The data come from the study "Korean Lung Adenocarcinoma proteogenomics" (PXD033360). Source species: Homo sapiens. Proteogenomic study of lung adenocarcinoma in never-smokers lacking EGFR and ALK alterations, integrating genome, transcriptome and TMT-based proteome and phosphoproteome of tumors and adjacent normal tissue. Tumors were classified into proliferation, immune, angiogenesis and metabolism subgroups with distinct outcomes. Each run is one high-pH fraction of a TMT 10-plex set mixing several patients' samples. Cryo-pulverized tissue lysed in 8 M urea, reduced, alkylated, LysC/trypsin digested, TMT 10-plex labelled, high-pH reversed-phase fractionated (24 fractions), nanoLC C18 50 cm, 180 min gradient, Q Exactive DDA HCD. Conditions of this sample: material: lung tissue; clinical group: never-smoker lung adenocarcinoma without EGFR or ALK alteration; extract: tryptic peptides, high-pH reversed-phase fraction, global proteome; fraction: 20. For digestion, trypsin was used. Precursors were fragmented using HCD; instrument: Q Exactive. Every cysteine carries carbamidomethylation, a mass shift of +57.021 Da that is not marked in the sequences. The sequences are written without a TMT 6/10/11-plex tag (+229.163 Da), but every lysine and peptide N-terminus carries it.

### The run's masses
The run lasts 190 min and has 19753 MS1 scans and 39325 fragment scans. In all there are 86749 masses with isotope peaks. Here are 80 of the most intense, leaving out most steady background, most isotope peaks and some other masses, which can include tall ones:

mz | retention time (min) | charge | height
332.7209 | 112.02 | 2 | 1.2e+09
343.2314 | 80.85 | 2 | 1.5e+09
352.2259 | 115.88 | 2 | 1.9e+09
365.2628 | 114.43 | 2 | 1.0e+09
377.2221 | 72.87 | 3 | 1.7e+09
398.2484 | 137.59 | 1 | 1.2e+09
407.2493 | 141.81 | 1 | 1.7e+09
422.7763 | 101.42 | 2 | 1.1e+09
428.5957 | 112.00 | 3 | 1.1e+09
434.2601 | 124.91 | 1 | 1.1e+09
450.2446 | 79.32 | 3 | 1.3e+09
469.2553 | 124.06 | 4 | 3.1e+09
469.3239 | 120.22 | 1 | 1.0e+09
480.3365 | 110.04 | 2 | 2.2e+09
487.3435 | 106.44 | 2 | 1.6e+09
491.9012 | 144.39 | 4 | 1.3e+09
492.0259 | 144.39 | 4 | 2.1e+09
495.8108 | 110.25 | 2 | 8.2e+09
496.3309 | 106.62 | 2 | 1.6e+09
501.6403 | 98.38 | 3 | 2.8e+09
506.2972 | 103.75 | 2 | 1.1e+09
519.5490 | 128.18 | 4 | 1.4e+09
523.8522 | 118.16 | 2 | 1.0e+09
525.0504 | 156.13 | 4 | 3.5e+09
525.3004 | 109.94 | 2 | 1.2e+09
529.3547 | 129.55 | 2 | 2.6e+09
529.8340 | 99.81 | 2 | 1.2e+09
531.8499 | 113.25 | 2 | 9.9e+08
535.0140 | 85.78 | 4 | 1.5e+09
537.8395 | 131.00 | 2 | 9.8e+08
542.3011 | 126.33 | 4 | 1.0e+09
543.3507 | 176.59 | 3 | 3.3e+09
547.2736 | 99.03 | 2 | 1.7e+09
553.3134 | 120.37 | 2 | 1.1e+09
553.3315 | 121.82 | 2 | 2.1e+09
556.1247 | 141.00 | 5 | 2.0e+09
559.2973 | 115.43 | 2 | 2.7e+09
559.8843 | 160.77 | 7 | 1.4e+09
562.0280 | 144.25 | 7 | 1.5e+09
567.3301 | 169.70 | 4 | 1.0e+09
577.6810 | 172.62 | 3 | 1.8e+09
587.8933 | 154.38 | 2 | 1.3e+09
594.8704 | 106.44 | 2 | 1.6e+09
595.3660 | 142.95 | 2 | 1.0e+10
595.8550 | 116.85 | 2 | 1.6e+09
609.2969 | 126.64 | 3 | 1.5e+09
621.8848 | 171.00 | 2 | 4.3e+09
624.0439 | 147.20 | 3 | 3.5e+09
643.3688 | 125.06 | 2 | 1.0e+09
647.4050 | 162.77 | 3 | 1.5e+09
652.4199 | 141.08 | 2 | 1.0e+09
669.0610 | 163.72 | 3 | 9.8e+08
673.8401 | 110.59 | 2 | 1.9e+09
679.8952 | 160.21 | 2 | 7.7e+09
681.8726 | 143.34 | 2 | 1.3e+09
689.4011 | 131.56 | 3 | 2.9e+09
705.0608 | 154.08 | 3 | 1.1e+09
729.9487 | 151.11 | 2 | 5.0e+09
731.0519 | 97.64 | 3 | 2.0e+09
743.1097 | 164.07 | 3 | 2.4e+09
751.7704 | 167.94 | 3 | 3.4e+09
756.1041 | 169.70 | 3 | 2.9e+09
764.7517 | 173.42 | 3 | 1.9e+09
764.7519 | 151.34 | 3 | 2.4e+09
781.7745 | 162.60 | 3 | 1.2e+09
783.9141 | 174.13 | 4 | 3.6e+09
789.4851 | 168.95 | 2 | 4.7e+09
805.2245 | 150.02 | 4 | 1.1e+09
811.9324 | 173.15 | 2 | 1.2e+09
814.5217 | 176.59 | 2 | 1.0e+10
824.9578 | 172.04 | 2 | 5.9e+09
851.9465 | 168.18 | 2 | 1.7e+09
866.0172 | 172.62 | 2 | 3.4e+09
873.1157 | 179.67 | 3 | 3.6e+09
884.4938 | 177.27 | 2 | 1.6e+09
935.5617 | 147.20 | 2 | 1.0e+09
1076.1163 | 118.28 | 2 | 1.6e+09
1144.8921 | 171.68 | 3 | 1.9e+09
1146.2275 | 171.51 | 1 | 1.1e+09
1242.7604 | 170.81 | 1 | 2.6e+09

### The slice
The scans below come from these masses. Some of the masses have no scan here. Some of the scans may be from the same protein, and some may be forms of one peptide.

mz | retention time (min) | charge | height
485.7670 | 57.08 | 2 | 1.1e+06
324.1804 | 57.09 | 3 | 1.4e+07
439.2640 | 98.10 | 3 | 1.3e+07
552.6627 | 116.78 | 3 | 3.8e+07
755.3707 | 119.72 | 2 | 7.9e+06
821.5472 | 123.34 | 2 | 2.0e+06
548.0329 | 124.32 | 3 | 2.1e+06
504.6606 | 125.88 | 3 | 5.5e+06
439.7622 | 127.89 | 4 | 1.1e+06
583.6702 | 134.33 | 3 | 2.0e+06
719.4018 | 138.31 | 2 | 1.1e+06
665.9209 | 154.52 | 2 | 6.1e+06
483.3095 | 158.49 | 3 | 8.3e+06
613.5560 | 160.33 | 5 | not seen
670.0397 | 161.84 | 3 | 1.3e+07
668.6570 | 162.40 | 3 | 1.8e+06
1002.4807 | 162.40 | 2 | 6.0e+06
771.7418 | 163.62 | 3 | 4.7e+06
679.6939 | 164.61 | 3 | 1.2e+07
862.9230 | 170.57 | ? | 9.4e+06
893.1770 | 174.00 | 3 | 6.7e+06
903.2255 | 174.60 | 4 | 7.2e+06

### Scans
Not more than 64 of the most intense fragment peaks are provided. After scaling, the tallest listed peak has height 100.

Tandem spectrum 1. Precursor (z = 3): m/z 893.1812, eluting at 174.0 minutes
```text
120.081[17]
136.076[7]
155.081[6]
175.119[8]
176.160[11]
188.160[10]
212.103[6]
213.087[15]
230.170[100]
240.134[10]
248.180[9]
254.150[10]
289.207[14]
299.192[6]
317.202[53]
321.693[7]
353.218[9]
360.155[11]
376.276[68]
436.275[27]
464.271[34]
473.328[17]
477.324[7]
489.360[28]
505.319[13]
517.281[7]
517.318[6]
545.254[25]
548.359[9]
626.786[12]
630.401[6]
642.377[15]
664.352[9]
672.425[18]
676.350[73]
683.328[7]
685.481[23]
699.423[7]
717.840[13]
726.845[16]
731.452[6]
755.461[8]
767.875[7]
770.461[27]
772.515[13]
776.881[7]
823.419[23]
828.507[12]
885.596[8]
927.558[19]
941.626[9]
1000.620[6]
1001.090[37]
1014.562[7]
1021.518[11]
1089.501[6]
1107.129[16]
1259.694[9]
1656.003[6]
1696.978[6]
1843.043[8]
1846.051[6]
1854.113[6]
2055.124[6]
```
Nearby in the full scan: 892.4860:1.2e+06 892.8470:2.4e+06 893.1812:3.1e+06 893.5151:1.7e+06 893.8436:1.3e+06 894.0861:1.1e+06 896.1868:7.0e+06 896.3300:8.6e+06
Fragment ions:
y1 +K 376.28
y2 +L 489.36
y4 +PV 685.48
y5 +S 772.52
y6 +I 885.60
y7 +D 1000.62
y13 1656.00
y13++ 828.51
y15 +PT 1854.11
y15++ 927.56
y16++ +F 1001.09
y18++ +PD 1107.13
b1 +S 317.20
b2 +F 464.27
b4 +PD 676.35
b5 +F 823.42
b7 +PT 1021.52
a1 289.21
a2 436.28
internal PG 155.08
internal PD 213.09
internal PGV 254.15
internal PGVV 353.22
internal FPD 360.16
imm. F 120.08
tag ion 230.17
Candidates: {"SFPDFPTPGVVFRDISPVLK as its M+1 isotope": 0.99}
Protein: Adenine phosphoribosyltransferase (APRT, P07741)

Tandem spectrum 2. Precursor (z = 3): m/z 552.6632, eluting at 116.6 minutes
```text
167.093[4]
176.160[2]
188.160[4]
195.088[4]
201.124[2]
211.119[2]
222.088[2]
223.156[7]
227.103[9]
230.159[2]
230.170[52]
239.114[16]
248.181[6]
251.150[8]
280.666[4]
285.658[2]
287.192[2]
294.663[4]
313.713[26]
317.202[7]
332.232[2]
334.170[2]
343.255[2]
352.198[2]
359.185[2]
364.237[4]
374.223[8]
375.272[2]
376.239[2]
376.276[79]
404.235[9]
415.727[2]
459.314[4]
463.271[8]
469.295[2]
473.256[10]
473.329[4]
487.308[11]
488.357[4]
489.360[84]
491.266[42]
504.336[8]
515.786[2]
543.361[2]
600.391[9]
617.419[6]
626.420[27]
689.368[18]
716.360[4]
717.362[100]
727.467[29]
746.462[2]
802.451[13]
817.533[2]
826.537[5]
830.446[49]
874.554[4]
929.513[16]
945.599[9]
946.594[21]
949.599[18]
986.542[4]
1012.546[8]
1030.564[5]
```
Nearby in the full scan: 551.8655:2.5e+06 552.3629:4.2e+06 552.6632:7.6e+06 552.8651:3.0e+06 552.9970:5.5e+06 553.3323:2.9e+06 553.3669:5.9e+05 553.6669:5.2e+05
Fragment ions:
y1 +K 376.28
y2 +L 489.36
y3 +H 626.42
y3++ 313.71
y4 +T 727.47
y4++ 364.24
y5 +V 826.54
b1 +S 317.20
b2 +S 404.24
b3 +S 491.27
b5 +PE 717.36
b6 +L 830.45
b7 +V 929.51
b8 +T 1030.56
b3-H2O 473.26
b8-H2O 1012.55
a2 376.24
a3 463.27
a5 689.37
a6 802.45
internal VT 201.12
internal TH-CO 211.12
internal HL-CO 223.16
internal PE 227.10
internal TH 239.11
internal HL 251.15
internal THL 352.20
tag ion 230.17
Candidates: {"SSSPELVTHLK": 0.99}
Protein: Rho GTPase-activating protein 1 (ARHGAP1, Q07960)

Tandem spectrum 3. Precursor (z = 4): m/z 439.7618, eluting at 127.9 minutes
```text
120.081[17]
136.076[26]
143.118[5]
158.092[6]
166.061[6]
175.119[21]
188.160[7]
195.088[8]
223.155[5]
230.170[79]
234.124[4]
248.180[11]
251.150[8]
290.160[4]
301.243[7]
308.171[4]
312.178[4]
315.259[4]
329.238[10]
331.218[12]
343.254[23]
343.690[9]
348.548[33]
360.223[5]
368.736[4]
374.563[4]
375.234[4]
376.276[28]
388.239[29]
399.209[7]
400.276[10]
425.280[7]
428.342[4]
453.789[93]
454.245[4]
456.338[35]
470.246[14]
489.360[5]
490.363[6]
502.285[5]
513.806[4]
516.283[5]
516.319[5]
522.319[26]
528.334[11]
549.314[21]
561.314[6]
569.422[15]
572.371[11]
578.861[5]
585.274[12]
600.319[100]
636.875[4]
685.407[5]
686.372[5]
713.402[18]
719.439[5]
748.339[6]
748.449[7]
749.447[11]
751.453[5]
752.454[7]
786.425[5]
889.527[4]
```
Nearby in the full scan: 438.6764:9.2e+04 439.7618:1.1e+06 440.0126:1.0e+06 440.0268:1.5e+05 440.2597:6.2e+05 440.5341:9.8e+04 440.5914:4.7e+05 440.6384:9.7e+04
Fragment ions:
y1 +K 376.28
y4++ +FGR 368.74
y5++ +L 425.28
y6++ +G 453.79
y7++ +H 522.32
y7+++ 348.55
y8++ +L 578.86
b1 +T 331.22
b2 +G 388.24
b4 +PN[+0.9840] 600.32
b5 +L 713.40
b7++ +HG 454.25
y3-NH3 572.37
y4-NH3 719.44
y4-NH3++ 360.22
y7-NH3++ 513.81
a5 685.41
internal HG 195.09
internal LH-CO 223.16
internal LH 251.15
internal LHG 308.17
imm. F 120.08
tag ion 230.17
Candidates: {"TGPN[+0.9840]LHGLFGRK": 0.98}
Protein: Cytochrome c (CYCS, P99999)

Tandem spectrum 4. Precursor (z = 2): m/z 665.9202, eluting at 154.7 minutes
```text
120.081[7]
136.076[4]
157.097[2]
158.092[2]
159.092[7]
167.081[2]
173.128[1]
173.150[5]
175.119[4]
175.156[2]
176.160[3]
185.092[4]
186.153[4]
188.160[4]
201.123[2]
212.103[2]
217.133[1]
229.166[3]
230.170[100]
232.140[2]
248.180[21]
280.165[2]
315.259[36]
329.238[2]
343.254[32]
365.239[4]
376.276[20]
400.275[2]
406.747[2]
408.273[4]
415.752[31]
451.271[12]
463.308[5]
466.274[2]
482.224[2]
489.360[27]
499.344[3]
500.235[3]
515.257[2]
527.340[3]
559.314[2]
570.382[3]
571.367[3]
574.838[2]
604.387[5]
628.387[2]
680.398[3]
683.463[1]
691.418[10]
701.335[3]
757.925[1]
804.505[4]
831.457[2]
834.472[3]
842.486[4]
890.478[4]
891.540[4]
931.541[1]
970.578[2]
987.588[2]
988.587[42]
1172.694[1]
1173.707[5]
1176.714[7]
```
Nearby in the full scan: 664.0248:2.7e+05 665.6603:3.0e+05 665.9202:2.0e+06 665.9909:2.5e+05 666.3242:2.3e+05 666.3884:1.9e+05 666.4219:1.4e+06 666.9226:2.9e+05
Fragment ions:
y1 +K 376.28
y2 +L 489.36
y3 +D 604.39
y4 +S 691.42
y5 +I 804.51
y6 +S 891.54
y7 +P 988.59
b1 +I 343.25
b3 +PS 527.34
b6 +ISD 842.49
y7-H2O 970.58
a1 315.26
a3 499.34
internal PSISD 500.24
tag ion 230.17
Candidates: {"IPSISDLK": 0.99}
Protein: Elongation factor G, mitochondrial (GFM1, Q96RP9)

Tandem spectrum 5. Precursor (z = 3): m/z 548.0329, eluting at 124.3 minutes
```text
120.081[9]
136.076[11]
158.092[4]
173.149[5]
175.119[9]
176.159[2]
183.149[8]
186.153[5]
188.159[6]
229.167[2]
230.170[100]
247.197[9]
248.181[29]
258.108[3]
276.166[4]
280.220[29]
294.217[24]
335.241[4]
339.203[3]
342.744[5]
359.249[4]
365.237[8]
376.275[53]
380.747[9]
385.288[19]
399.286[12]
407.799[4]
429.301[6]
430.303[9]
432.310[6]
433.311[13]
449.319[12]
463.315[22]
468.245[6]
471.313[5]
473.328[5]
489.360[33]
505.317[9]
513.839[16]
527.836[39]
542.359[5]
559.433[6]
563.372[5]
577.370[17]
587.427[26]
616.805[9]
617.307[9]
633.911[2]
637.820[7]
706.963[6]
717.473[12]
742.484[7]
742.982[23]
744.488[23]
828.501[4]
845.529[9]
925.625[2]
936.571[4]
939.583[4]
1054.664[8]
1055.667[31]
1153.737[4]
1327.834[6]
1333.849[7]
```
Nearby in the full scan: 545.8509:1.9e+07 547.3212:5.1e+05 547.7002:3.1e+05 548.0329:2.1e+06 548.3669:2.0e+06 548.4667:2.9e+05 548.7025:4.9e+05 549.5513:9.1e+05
Fragment ions:
y1 +K 376.28
y2 +L 489.36
y4 +EV 717.47
y5 +Q 845.53
y7 +PI 1055.67
b1 +K 587.43
b1++ 294.22
b2++ +P 342.74
b3++ +I 399.29
b4 +Q 925.63
b4++ 463.32
b5 +E 1054.66
b5++ 527.84
b6 +V 1153.74
b6++ 577.37
b7++ +L 633.91
y1-NH3 359.25
y5-NH3 828.50
a1 559.43
precursor-NH3+++ 542.36
internal PIQ 339.20
internal PIQE 468.25
tag ion 230.17
Candidates: {"KPIQEVLK": 0.99}
Protein: All-trans-retinol dehydrogenase [NAD(+)] ADH1B (ADH1B, P00325) (or a close relative)

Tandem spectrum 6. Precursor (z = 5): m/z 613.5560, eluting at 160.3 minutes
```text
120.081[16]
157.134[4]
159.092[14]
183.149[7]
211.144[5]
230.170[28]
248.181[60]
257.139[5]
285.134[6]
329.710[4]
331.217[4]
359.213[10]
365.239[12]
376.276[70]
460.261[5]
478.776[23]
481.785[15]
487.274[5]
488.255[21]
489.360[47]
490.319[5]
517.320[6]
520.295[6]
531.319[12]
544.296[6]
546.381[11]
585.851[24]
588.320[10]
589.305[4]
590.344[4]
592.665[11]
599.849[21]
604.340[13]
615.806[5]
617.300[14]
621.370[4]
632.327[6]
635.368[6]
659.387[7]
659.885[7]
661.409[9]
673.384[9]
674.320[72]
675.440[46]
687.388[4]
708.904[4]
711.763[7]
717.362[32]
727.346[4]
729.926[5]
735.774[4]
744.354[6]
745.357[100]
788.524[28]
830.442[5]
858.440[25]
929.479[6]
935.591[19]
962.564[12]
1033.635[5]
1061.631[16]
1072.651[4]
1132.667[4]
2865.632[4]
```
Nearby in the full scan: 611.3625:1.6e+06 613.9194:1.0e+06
Fragment ions: no ion series assigned
Candidates: no peptide assigned

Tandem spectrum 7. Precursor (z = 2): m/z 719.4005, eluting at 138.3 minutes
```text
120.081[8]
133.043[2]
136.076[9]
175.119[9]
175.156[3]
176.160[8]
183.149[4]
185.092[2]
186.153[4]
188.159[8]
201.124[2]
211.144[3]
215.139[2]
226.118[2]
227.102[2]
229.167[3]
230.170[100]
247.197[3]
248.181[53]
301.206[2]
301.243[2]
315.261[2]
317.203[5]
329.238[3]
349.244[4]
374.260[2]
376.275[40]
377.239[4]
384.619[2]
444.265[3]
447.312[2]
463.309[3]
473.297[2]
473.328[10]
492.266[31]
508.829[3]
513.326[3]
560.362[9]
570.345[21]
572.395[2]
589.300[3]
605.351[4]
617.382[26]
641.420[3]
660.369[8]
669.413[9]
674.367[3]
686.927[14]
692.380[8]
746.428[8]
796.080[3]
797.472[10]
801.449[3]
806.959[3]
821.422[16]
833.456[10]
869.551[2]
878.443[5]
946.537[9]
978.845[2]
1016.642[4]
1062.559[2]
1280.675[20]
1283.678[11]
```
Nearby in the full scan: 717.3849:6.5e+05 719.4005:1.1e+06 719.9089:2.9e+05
Fragment ions:
y1 +K 376.28
y2 +S 463.31
y3 +P 560.36
y4 +G 617.38
y5 +E 746.43
y6 +S 833.46
y7 +L 946.54
b1 +F 377.24
b2 +D 492.27
b3 +L 605.35
b4 +S 692.38
b5 +E 821.42
b6 +G 878.44
b4-H2O 674.37
a1 349.24
imm. F 120.08
tag ion 230.17
Candidates: {"FDLSEGPSK": 0.99}
Protein: F-BAR domain only protein 2 (FCHO2, Q0JRZ9)

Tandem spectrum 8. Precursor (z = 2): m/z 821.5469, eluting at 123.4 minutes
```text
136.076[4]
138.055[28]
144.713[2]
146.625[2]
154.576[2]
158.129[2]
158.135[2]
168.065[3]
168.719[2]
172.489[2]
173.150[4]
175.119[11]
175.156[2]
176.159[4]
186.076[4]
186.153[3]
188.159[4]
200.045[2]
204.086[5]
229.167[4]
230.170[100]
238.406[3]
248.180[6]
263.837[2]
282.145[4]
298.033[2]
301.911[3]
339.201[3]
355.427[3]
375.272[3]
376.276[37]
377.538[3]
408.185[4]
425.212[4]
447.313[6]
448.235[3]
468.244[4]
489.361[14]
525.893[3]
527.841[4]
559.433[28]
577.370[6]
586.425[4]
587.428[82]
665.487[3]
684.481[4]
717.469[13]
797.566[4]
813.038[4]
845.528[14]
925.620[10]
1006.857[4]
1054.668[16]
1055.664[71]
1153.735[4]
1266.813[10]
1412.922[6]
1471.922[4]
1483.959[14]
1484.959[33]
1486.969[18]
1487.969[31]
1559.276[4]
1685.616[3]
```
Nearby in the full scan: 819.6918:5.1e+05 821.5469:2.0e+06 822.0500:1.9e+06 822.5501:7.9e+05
Same neutral mass as scan 5, at another charge. The peaks in common include scan 5's b5++, b6, b6++, y1, y2, y4, y5 and y7.
Fragment ions:
y1 +K 376.28
y2 +L 489.36
y4 +EV 717.47
y5 +Q 845.53
y7 +PI 1055.66
b1 +K 587.43
b2 +P 684.48
b3 +I 797.57
b4 +Q 925.62
b5 +E 1054.67
b5++ 527.84
b6 +V 1153.74
b6++ 577.37
b7 +L 1266.81
a1 559.43
precursor-NH3++ 813.04
internal PIQ 339.20
internal PIQE 468.24
tag ion 230.17
Candidates: {"KPIQEVLK": 0.99}
Protein: All-trans-retinol dehydrogenase [NAD(+)] ADH1B (ADH1B, P00325) (or a close relative)

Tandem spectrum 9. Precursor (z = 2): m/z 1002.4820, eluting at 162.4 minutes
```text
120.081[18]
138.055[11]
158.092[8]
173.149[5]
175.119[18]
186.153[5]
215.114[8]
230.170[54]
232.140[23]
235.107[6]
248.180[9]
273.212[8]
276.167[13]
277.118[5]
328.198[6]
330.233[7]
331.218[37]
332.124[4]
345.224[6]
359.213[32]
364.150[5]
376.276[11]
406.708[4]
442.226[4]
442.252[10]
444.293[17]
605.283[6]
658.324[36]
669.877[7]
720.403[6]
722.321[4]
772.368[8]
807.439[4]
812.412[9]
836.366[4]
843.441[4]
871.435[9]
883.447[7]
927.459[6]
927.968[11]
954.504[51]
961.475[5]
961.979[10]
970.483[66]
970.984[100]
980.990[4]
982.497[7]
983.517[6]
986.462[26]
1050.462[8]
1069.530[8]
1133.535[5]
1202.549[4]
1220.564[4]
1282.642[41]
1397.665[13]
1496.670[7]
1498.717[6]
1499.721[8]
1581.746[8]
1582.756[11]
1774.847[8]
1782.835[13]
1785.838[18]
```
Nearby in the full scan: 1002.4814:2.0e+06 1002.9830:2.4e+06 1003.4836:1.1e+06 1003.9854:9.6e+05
Fragment ions:
y1 +R 175.12
y2 +G 232.14
y3 +I 345.22
y4 +V 444.29
y6 +FE 720.40
y7 +S 807.44
y8 +F 954.50
y9 +D 1069.53
y12 +GGV 1282.64
y13 +D 1397.67
y14 +T 1498.72
b1 +E 359.21
b4 +M[+15.9949]TD 722.32
b6 +GG 836.37
b8 +VD 1050.46
y1-NH3 158.09
y2-NH3 215.11
y3-NH3 328.20
y15-CH4SO 1581.75
b2-CH4SO 442.25
b4-CH4SO 658.32
b6-CH4SO 772.37
b7-CH4SO 871.44
b8-CH4SO 986.46
b9-CH4SO 1133.54
b10-CH4SO 1220.56
b12-CH4SO 1496.67
a1 331.22
precursor-CH4SO++ 970.48
internal SFE 364.15
imm. F 120.08
tag ion 230.17
precursor-CH4SO++ isotope 970.98
y14 isotope 1499.72
y15-CH4SO isotope 1582.76
Candidates: {"EM[+15.9949]TDGGVDFSFEVIGR": 0.99}
Protein: All-trans-retinol dehydrogenase [NAD(+)] ADH1B (ADH1B, P00325) (or a close relative)

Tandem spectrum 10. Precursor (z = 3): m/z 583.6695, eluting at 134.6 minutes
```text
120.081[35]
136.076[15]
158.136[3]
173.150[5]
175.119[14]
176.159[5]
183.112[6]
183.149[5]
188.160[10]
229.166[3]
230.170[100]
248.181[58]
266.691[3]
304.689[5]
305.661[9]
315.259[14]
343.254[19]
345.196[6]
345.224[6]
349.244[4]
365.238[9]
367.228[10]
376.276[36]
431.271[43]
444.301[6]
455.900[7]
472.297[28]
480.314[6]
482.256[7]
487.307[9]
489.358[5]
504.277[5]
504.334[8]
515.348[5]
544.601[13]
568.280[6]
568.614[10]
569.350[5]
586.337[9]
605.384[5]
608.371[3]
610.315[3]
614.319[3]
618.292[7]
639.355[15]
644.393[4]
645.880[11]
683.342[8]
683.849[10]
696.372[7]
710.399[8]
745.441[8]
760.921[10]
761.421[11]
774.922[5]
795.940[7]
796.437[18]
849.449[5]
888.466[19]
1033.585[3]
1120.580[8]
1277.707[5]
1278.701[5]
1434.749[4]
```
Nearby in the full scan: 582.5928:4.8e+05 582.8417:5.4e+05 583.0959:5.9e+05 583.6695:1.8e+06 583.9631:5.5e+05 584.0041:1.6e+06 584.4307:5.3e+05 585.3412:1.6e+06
Fragment ions:
y1 +K 376.28
y2++ +R 266.69
y5++ +VTE 431.27
y7 +GD 1033.59
y9 +PF 1277.71
y9++ 639.36
b1 +L 343.25
b2 +E 472.30
b3 +P 569.35
b6 +FGD 888.47
y2-NH3 515.35
y3-NH3 644.39
y4-NH3 745.44
a1 315.26
a2 444.30
imm. F 120.08
tag ion 230.17
y9 isotope 1278.70
Candidates: {"LEPFGDVTERK": 0.99}
Protein: Polypeptide N-acetylgalactosaminyltransferase 12 (GALNT12, Q8IXK2)

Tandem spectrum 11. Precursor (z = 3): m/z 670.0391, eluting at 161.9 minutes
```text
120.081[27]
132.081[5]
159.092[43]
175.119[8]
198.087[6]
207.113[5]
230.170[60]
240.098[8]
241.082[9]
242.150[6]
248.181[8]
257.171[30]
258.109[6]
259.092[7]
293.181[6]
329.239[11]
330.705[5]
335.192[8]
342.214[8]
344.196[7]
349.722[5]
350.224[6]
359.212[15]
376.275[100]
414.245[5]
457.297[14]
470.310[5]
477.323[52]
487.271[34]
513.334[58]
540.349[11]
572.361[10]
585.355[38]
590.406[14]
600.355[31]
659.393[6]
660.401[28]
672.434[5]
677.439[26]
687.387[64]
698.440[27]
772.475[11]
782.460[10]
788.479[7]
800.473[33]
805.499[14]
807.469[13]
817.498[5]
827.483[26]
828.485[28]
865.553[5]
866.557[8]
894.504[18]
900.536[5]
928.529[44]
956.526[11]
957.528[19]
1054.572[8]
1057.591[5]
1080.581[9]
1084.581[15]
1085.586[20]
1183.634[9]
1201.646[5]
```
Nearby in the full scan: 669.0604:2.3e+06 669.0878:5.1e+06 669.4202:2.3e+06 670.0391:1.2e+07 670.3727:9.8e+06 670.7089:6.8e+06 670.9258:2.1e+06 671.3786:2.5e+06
Fragment ions:
y1 +K 376.28
y2 +H 513.33
y2++ 257.17
y3 +F 660.40
y3++ 330.71
y4 +F 807.47
y5 +S 894.50
y6 +W 1080.58
b1 +E 359.21
b2 +Q 487.27
b3 +L 600.36
b4 +S 687.39
b5 +I 800.47
b6 +Q 928.53
b8 +WS 1201.65
b5-H2O 782.46
b8-H2O 1183.63
a3 572.36
a4 659.39
a5 772.48
a6 900.54
internal QL 242.15
imm. F 120.08
imm. W 159.09
tag ion 230.17
Candidates: {"EQLSIQWSFFHK": 0.99}
Protein: V-set and immunoglobulin domain-containing protein 1 (VSIG1, Q86XK7)

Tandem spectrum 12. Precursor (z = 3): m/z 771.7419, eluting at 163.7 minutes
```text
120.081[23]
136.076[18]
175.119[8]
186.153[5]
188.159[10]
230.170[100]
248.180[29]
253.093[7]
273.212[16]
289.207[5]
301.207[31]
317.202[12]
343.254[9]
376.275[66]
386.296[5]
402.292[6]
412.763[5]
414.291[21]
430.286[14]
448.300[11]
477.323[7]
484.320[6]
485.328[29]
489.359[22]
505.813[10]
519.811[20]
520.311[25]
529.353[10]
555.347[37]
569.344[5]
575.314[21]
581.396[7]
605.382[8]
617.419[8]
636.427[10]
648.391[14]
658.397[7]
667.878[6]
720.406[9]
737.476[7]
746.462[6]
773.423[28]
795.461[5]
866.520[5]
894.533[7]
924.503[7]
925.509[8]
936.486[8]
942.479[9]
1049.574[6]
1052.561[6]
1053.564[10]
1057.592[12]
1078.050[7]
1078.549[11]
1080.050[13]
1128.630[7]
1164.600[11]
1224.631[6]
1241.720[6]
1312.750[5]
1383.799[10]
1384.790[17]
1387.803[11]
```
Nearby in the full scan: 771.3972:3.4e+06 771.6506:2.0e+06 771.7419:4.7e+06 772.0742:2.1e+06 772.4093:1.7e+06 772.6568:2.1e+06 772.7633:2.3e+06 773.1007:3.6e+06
Fragment ions:
y1 +K 376.28
y2 +T 477.32
y3 +Q 605.38
y4 +D 720.41
y7++ +CIR 575.31
y13++ 942.48
b1 +S 317.20
b2 +I 430.29
b3 +V 529.35
b4 +E 658.40
b5 +D 773.42
b6 +Y 936.49
b7 +L 1049.57
b8 +D 1164.60
a1 289.21
a2 402.29
imm. Y 136.08
tag ion 230.17
Candidates: {"SIVEDYLDCIRDQTK": 0.99}
Protein: Pleckstrin homology domain-containing family G member 1 (PLEKHG1, Q9ULL1)

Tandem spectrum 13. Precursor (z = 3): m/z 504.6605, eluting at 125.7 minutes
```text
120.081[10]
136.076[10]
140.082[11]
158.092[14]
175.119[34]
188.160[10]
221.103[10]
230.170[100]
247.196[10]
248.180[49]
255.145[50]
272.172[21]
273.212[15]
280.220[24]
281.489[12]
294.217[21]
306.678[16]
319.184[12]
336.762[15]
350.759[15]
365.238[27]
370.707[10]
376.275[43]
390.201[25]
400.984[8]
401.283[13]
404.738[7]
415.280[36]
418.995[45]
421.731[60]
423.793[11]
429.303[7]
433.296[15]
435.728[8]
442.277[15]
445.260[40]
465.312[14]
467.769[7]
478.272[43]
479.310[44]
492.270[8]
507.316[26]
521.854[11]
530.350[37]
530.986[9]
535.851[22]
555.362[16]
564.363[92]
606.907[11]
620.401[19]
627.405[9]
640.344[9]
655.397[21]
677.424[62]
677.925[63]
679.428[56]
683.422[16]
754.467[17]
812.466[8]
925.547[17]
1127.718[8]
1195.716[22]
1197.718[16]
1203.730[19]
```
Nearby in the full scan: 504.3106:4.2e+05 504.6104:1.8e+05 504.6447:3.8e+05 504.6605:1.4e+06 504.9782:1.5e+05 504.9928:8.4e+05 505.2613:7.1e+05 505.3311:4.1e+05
Fragment ions:
y1 +R 175.12
y2 +P 272.17
y4 +GI 442.28
y5 +L 555.36
y6 +Q 683.42
y7 +E 812.47
y8 +L 925.55
b1++ +K 294.22
b2++ +L 350.76
b3++ +E 415.28
b4++ +Q 479.31
b5++ +L 535.85
b6 +G 1127.72
b6++ 564.36
y1-NH3 158.09
y2-NH3 255.15
tag ion 230.17
Candidates: {"KLEQLGIPR": 0.99}
Protein: Rho GTPase-activating protein 1 (ARHGAP1, Q07960)

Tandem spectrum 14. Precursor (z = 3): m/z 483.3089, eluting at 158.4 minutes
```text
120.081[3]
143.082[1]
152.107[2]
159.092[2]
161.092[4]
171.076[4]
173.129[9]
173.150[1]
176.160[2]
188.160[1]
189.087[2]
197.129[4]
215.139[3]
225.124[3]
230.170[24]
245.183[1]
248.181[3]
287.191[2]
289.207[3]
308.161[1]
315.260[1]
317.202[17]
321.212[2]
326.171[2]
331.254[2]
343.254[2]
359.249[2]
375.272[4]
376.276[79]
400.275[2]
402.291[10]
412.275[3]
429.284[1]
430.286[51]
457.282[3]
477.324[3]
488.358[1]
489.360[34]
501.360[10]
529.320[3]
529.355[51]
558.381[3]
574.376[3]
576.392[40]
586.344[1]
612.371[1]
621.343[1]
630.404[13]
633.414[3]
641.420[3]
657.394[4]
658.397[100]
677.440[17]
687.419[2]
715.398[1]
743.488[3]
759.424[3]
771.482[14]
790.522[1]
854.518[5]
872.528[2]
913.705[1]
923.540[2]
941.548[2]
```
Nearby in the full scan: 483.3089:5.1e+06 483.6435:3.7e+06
Fragment ions:
y1 +K 376.28
y2 +L 489.36
y2++ 245.18
y3 +S 576.39
y4 +T 677.44
y5 +L 790.52
b1 +S 317.20
b2 +L 430.29
b3 +V 529.36
b4 +E 658.40
b5 +L 771.48
b6 +T 872.53
y1-NH3 359.25
y3-H2O 558.38
b2-H2O 412.28
b6-H2O 854.52
b7-H2O 941.55
a1 289.21
a2 402.29
a3 501.36
a4 630.40
a5 743.49
internal TS-CO 161.09
internal TS-H2O 171.08
internal TS 189.09
internal LT-H2O 197.13
internal LT 215.14
tag ion 230.17
Candidates: {"SLVELTSLK": 0.99}
Protein: Adenine phosphoribosyltransferase (APRT, P07741)

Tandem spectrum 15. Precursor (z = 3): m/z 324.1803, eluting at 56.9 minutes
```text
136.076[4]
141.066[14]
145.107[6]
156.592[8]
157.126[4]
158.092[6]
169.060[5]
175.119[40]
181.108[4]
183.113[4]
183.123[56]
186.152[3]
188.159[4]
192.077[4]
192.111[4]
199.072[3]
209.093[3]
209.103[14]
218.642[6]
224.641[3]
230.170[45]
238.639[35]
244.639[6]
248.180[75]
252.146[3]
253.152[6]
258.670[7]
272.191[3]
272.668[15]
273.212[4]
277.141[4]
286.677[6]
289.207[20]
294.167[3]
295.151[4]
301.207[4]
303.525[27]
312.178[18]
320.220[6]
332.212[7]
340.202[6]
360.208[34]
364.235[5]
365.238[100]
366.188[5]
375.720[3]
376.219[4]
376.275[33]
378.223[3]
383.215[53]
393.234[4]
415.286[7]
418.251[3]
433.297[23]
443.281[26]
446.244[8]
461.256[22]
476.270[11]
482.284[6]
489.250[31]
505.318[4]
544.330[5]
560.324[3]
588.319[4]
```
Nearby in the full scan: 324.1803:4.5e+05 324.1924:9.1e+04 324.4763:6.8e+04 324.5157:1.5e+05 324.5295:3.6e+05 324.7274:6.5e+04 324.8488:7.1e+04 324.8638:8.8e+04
Fragment ions:
y1 +R 175.12
y2 +H 312.18
y2++ 156.59
b1 +A 301.21
b3 +AA 443.28
b4 +T 544.33
y1-NH3 158.09
y2-H2O 294.17
y2-NH3 295.15
a1 273.21
a3 415.29
tag ion 230.17
Candidates: {"AAATDHR": 0.90}
Protein: Elongation factor G, mitochondrial (GFM1, Q96RP9)

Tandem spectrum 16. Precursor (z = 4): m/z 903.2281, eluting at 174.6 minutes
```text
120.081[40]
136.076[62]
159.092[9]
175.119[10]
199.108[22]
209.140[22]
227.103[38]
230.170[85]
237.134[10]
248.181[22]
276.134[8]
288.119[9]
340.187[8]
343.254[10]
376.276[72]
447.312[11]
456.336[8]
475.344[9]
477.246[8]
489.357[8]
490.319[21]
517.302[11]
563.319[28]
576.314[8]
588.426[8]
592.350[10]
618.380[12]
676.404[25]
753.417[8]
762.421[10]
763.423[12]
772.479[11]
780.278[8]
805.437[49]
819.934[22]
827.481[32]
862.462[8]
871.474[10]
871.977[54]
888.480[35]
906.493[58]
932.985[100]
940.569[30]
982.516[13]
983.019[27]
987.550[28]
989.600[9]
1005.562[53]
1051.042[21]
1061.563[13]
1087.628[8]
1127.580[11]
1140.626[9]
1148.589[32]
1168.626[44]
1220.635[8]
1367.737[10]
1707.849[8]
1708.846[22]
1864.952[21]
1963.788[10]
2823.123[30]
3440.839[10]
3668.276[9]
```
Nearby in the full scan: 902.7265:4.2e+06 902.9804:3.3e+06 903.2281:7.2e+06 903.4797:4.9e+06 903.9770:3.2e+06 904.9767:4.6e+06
Fragment ions:
y1 +K 376.28
y2 +N 490.32
y3 +Q 618.38
y10 1367.74
y11++ +R 762.42
y12++ +D 819.93
y14 +PE 1864.95
y14++ 932.99
y15++ +V 982.52
y16++ +H 1051.04
y19++ +PEL 1220.64
b2 +WF 563.32
b3 +L 676.40
b4 +E 805.44
b5 +T 906.49
b6 +V 1005.56
b7 +Y 1168.63
b5-H2O 888.48
b6-H2O 987.55
a7 1140.63
internal PE-CO 199.11
internal HV-CO 209.14
internal PE 227.10
internal HV 237.13
internal PEL 340.19
internal PELH 477.25
internal PELHV 576.31
imm. F 120.08
imm. Y 136.08
imm. W 159.09
tag ion 230.17
y15++ isotope 983.02
Candidates: {"WFLETVYPELHVPEDRPGFFGMLQNK as its M+2 isotope": 0.99}
Protein: Polypeptide N-acetylgalactosaminyltransferase 12 (GALNT12, Q8IXK2)

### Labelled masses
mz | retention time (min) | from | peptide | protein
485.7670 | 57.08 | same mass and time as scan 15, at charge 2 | AAATDHR | GFM1
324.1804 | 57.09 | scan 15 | AAATDHR | GFM1
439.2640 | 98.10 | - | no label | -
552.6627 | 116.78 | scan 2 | SSSPELVTHLK | ARHGAP1
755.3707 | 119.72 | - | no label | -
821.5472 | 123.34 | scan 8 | KPIQEVLK | ADH1B (or a close relative)
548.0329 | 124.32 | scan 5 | KPIQEVLK | ADH1B (or a close relative)
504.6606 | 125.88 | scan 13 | KLEQLGIPR | ARHGAP1
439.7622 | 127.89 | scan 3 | TGPN[+0.9840]LHGLFGRK | CYCS
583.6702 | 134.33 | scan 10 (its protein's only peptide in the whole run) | LEPFGDVTERK | GALNT12 (rests on one peptide)
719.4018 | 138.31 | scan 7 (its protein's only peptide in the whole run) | FDLSEGPSK | FCHO2 (rests on one peptide)
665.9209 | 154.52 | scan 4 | IPSISDLK | GFM1
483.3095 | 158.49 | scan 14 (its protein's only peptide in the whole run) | SLVELTSLK | APRT (rests on one peptide)
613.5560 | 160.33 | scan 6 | no label | -
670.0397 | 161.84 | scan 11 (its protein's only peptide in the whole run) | EQLSIQWSFFHK | VSIG1 (rests on one peptide)
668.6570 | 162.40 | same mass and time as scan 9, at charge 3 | EM[+15.9949]TDGGVDFSFEVIGR | ADH1B (or a close relative)
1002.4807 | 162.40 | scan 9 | EM[+15.9949]TDGGVDFSFEVIGR | ADH1B (or a close relative)
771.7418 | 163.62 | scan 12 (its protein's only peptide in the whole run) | SIVEDYLDCIRDQTK | PLEKHG1 (rests on one peptide)
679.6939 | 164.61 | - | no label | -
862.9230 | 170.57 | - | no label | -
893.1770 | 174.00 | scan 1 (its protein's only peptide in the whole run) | SFPDFPTPGVVFRDISPVLK as its M+1 isotope | APRT (rests on one peptide)
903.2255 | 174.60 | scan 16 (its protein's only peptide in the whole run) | WFLETVYPELHVPEDRPGFFGMLQNK as its M+2 isotope | GALNT12 (rests on one peptide)

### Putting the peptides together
- Scans 1 and 14: 2 peptides of Adenine phosphoribosyltransferase (APRT, P07741). These scans cover residues 15-34 and 155-163 of its 180 residues.
- Scans 2 and 13: 2 peptides of Rho GTPase-activating protein 1 (ARHGAP1, Q07960). These scans cover residues 49-59 and 200-208 of its 439 residues.
- Scans 4 and 15: 2 peptides of Elongation factor G, mitochondrial (GFM1, Q96RP9). These scans cover residues 244-250 and 273-280 of its 751 residues.
- Scans 5, 8 and 9: 2 peptides of All-trans-retinol dehydrogenase [NAD(+)] ADH1B (ADH1B, P00325). These scans cover residues 249-272 of its 375 residues. Each could also come from a close relative.
- Scans 10 and 16: 2 peptides of Polypeptide N-acetylgalactosaminyltransferase 12 (GALNT12, Q8IXK2). These scans cover residues 404-414 and 427-452 of its 581 residues.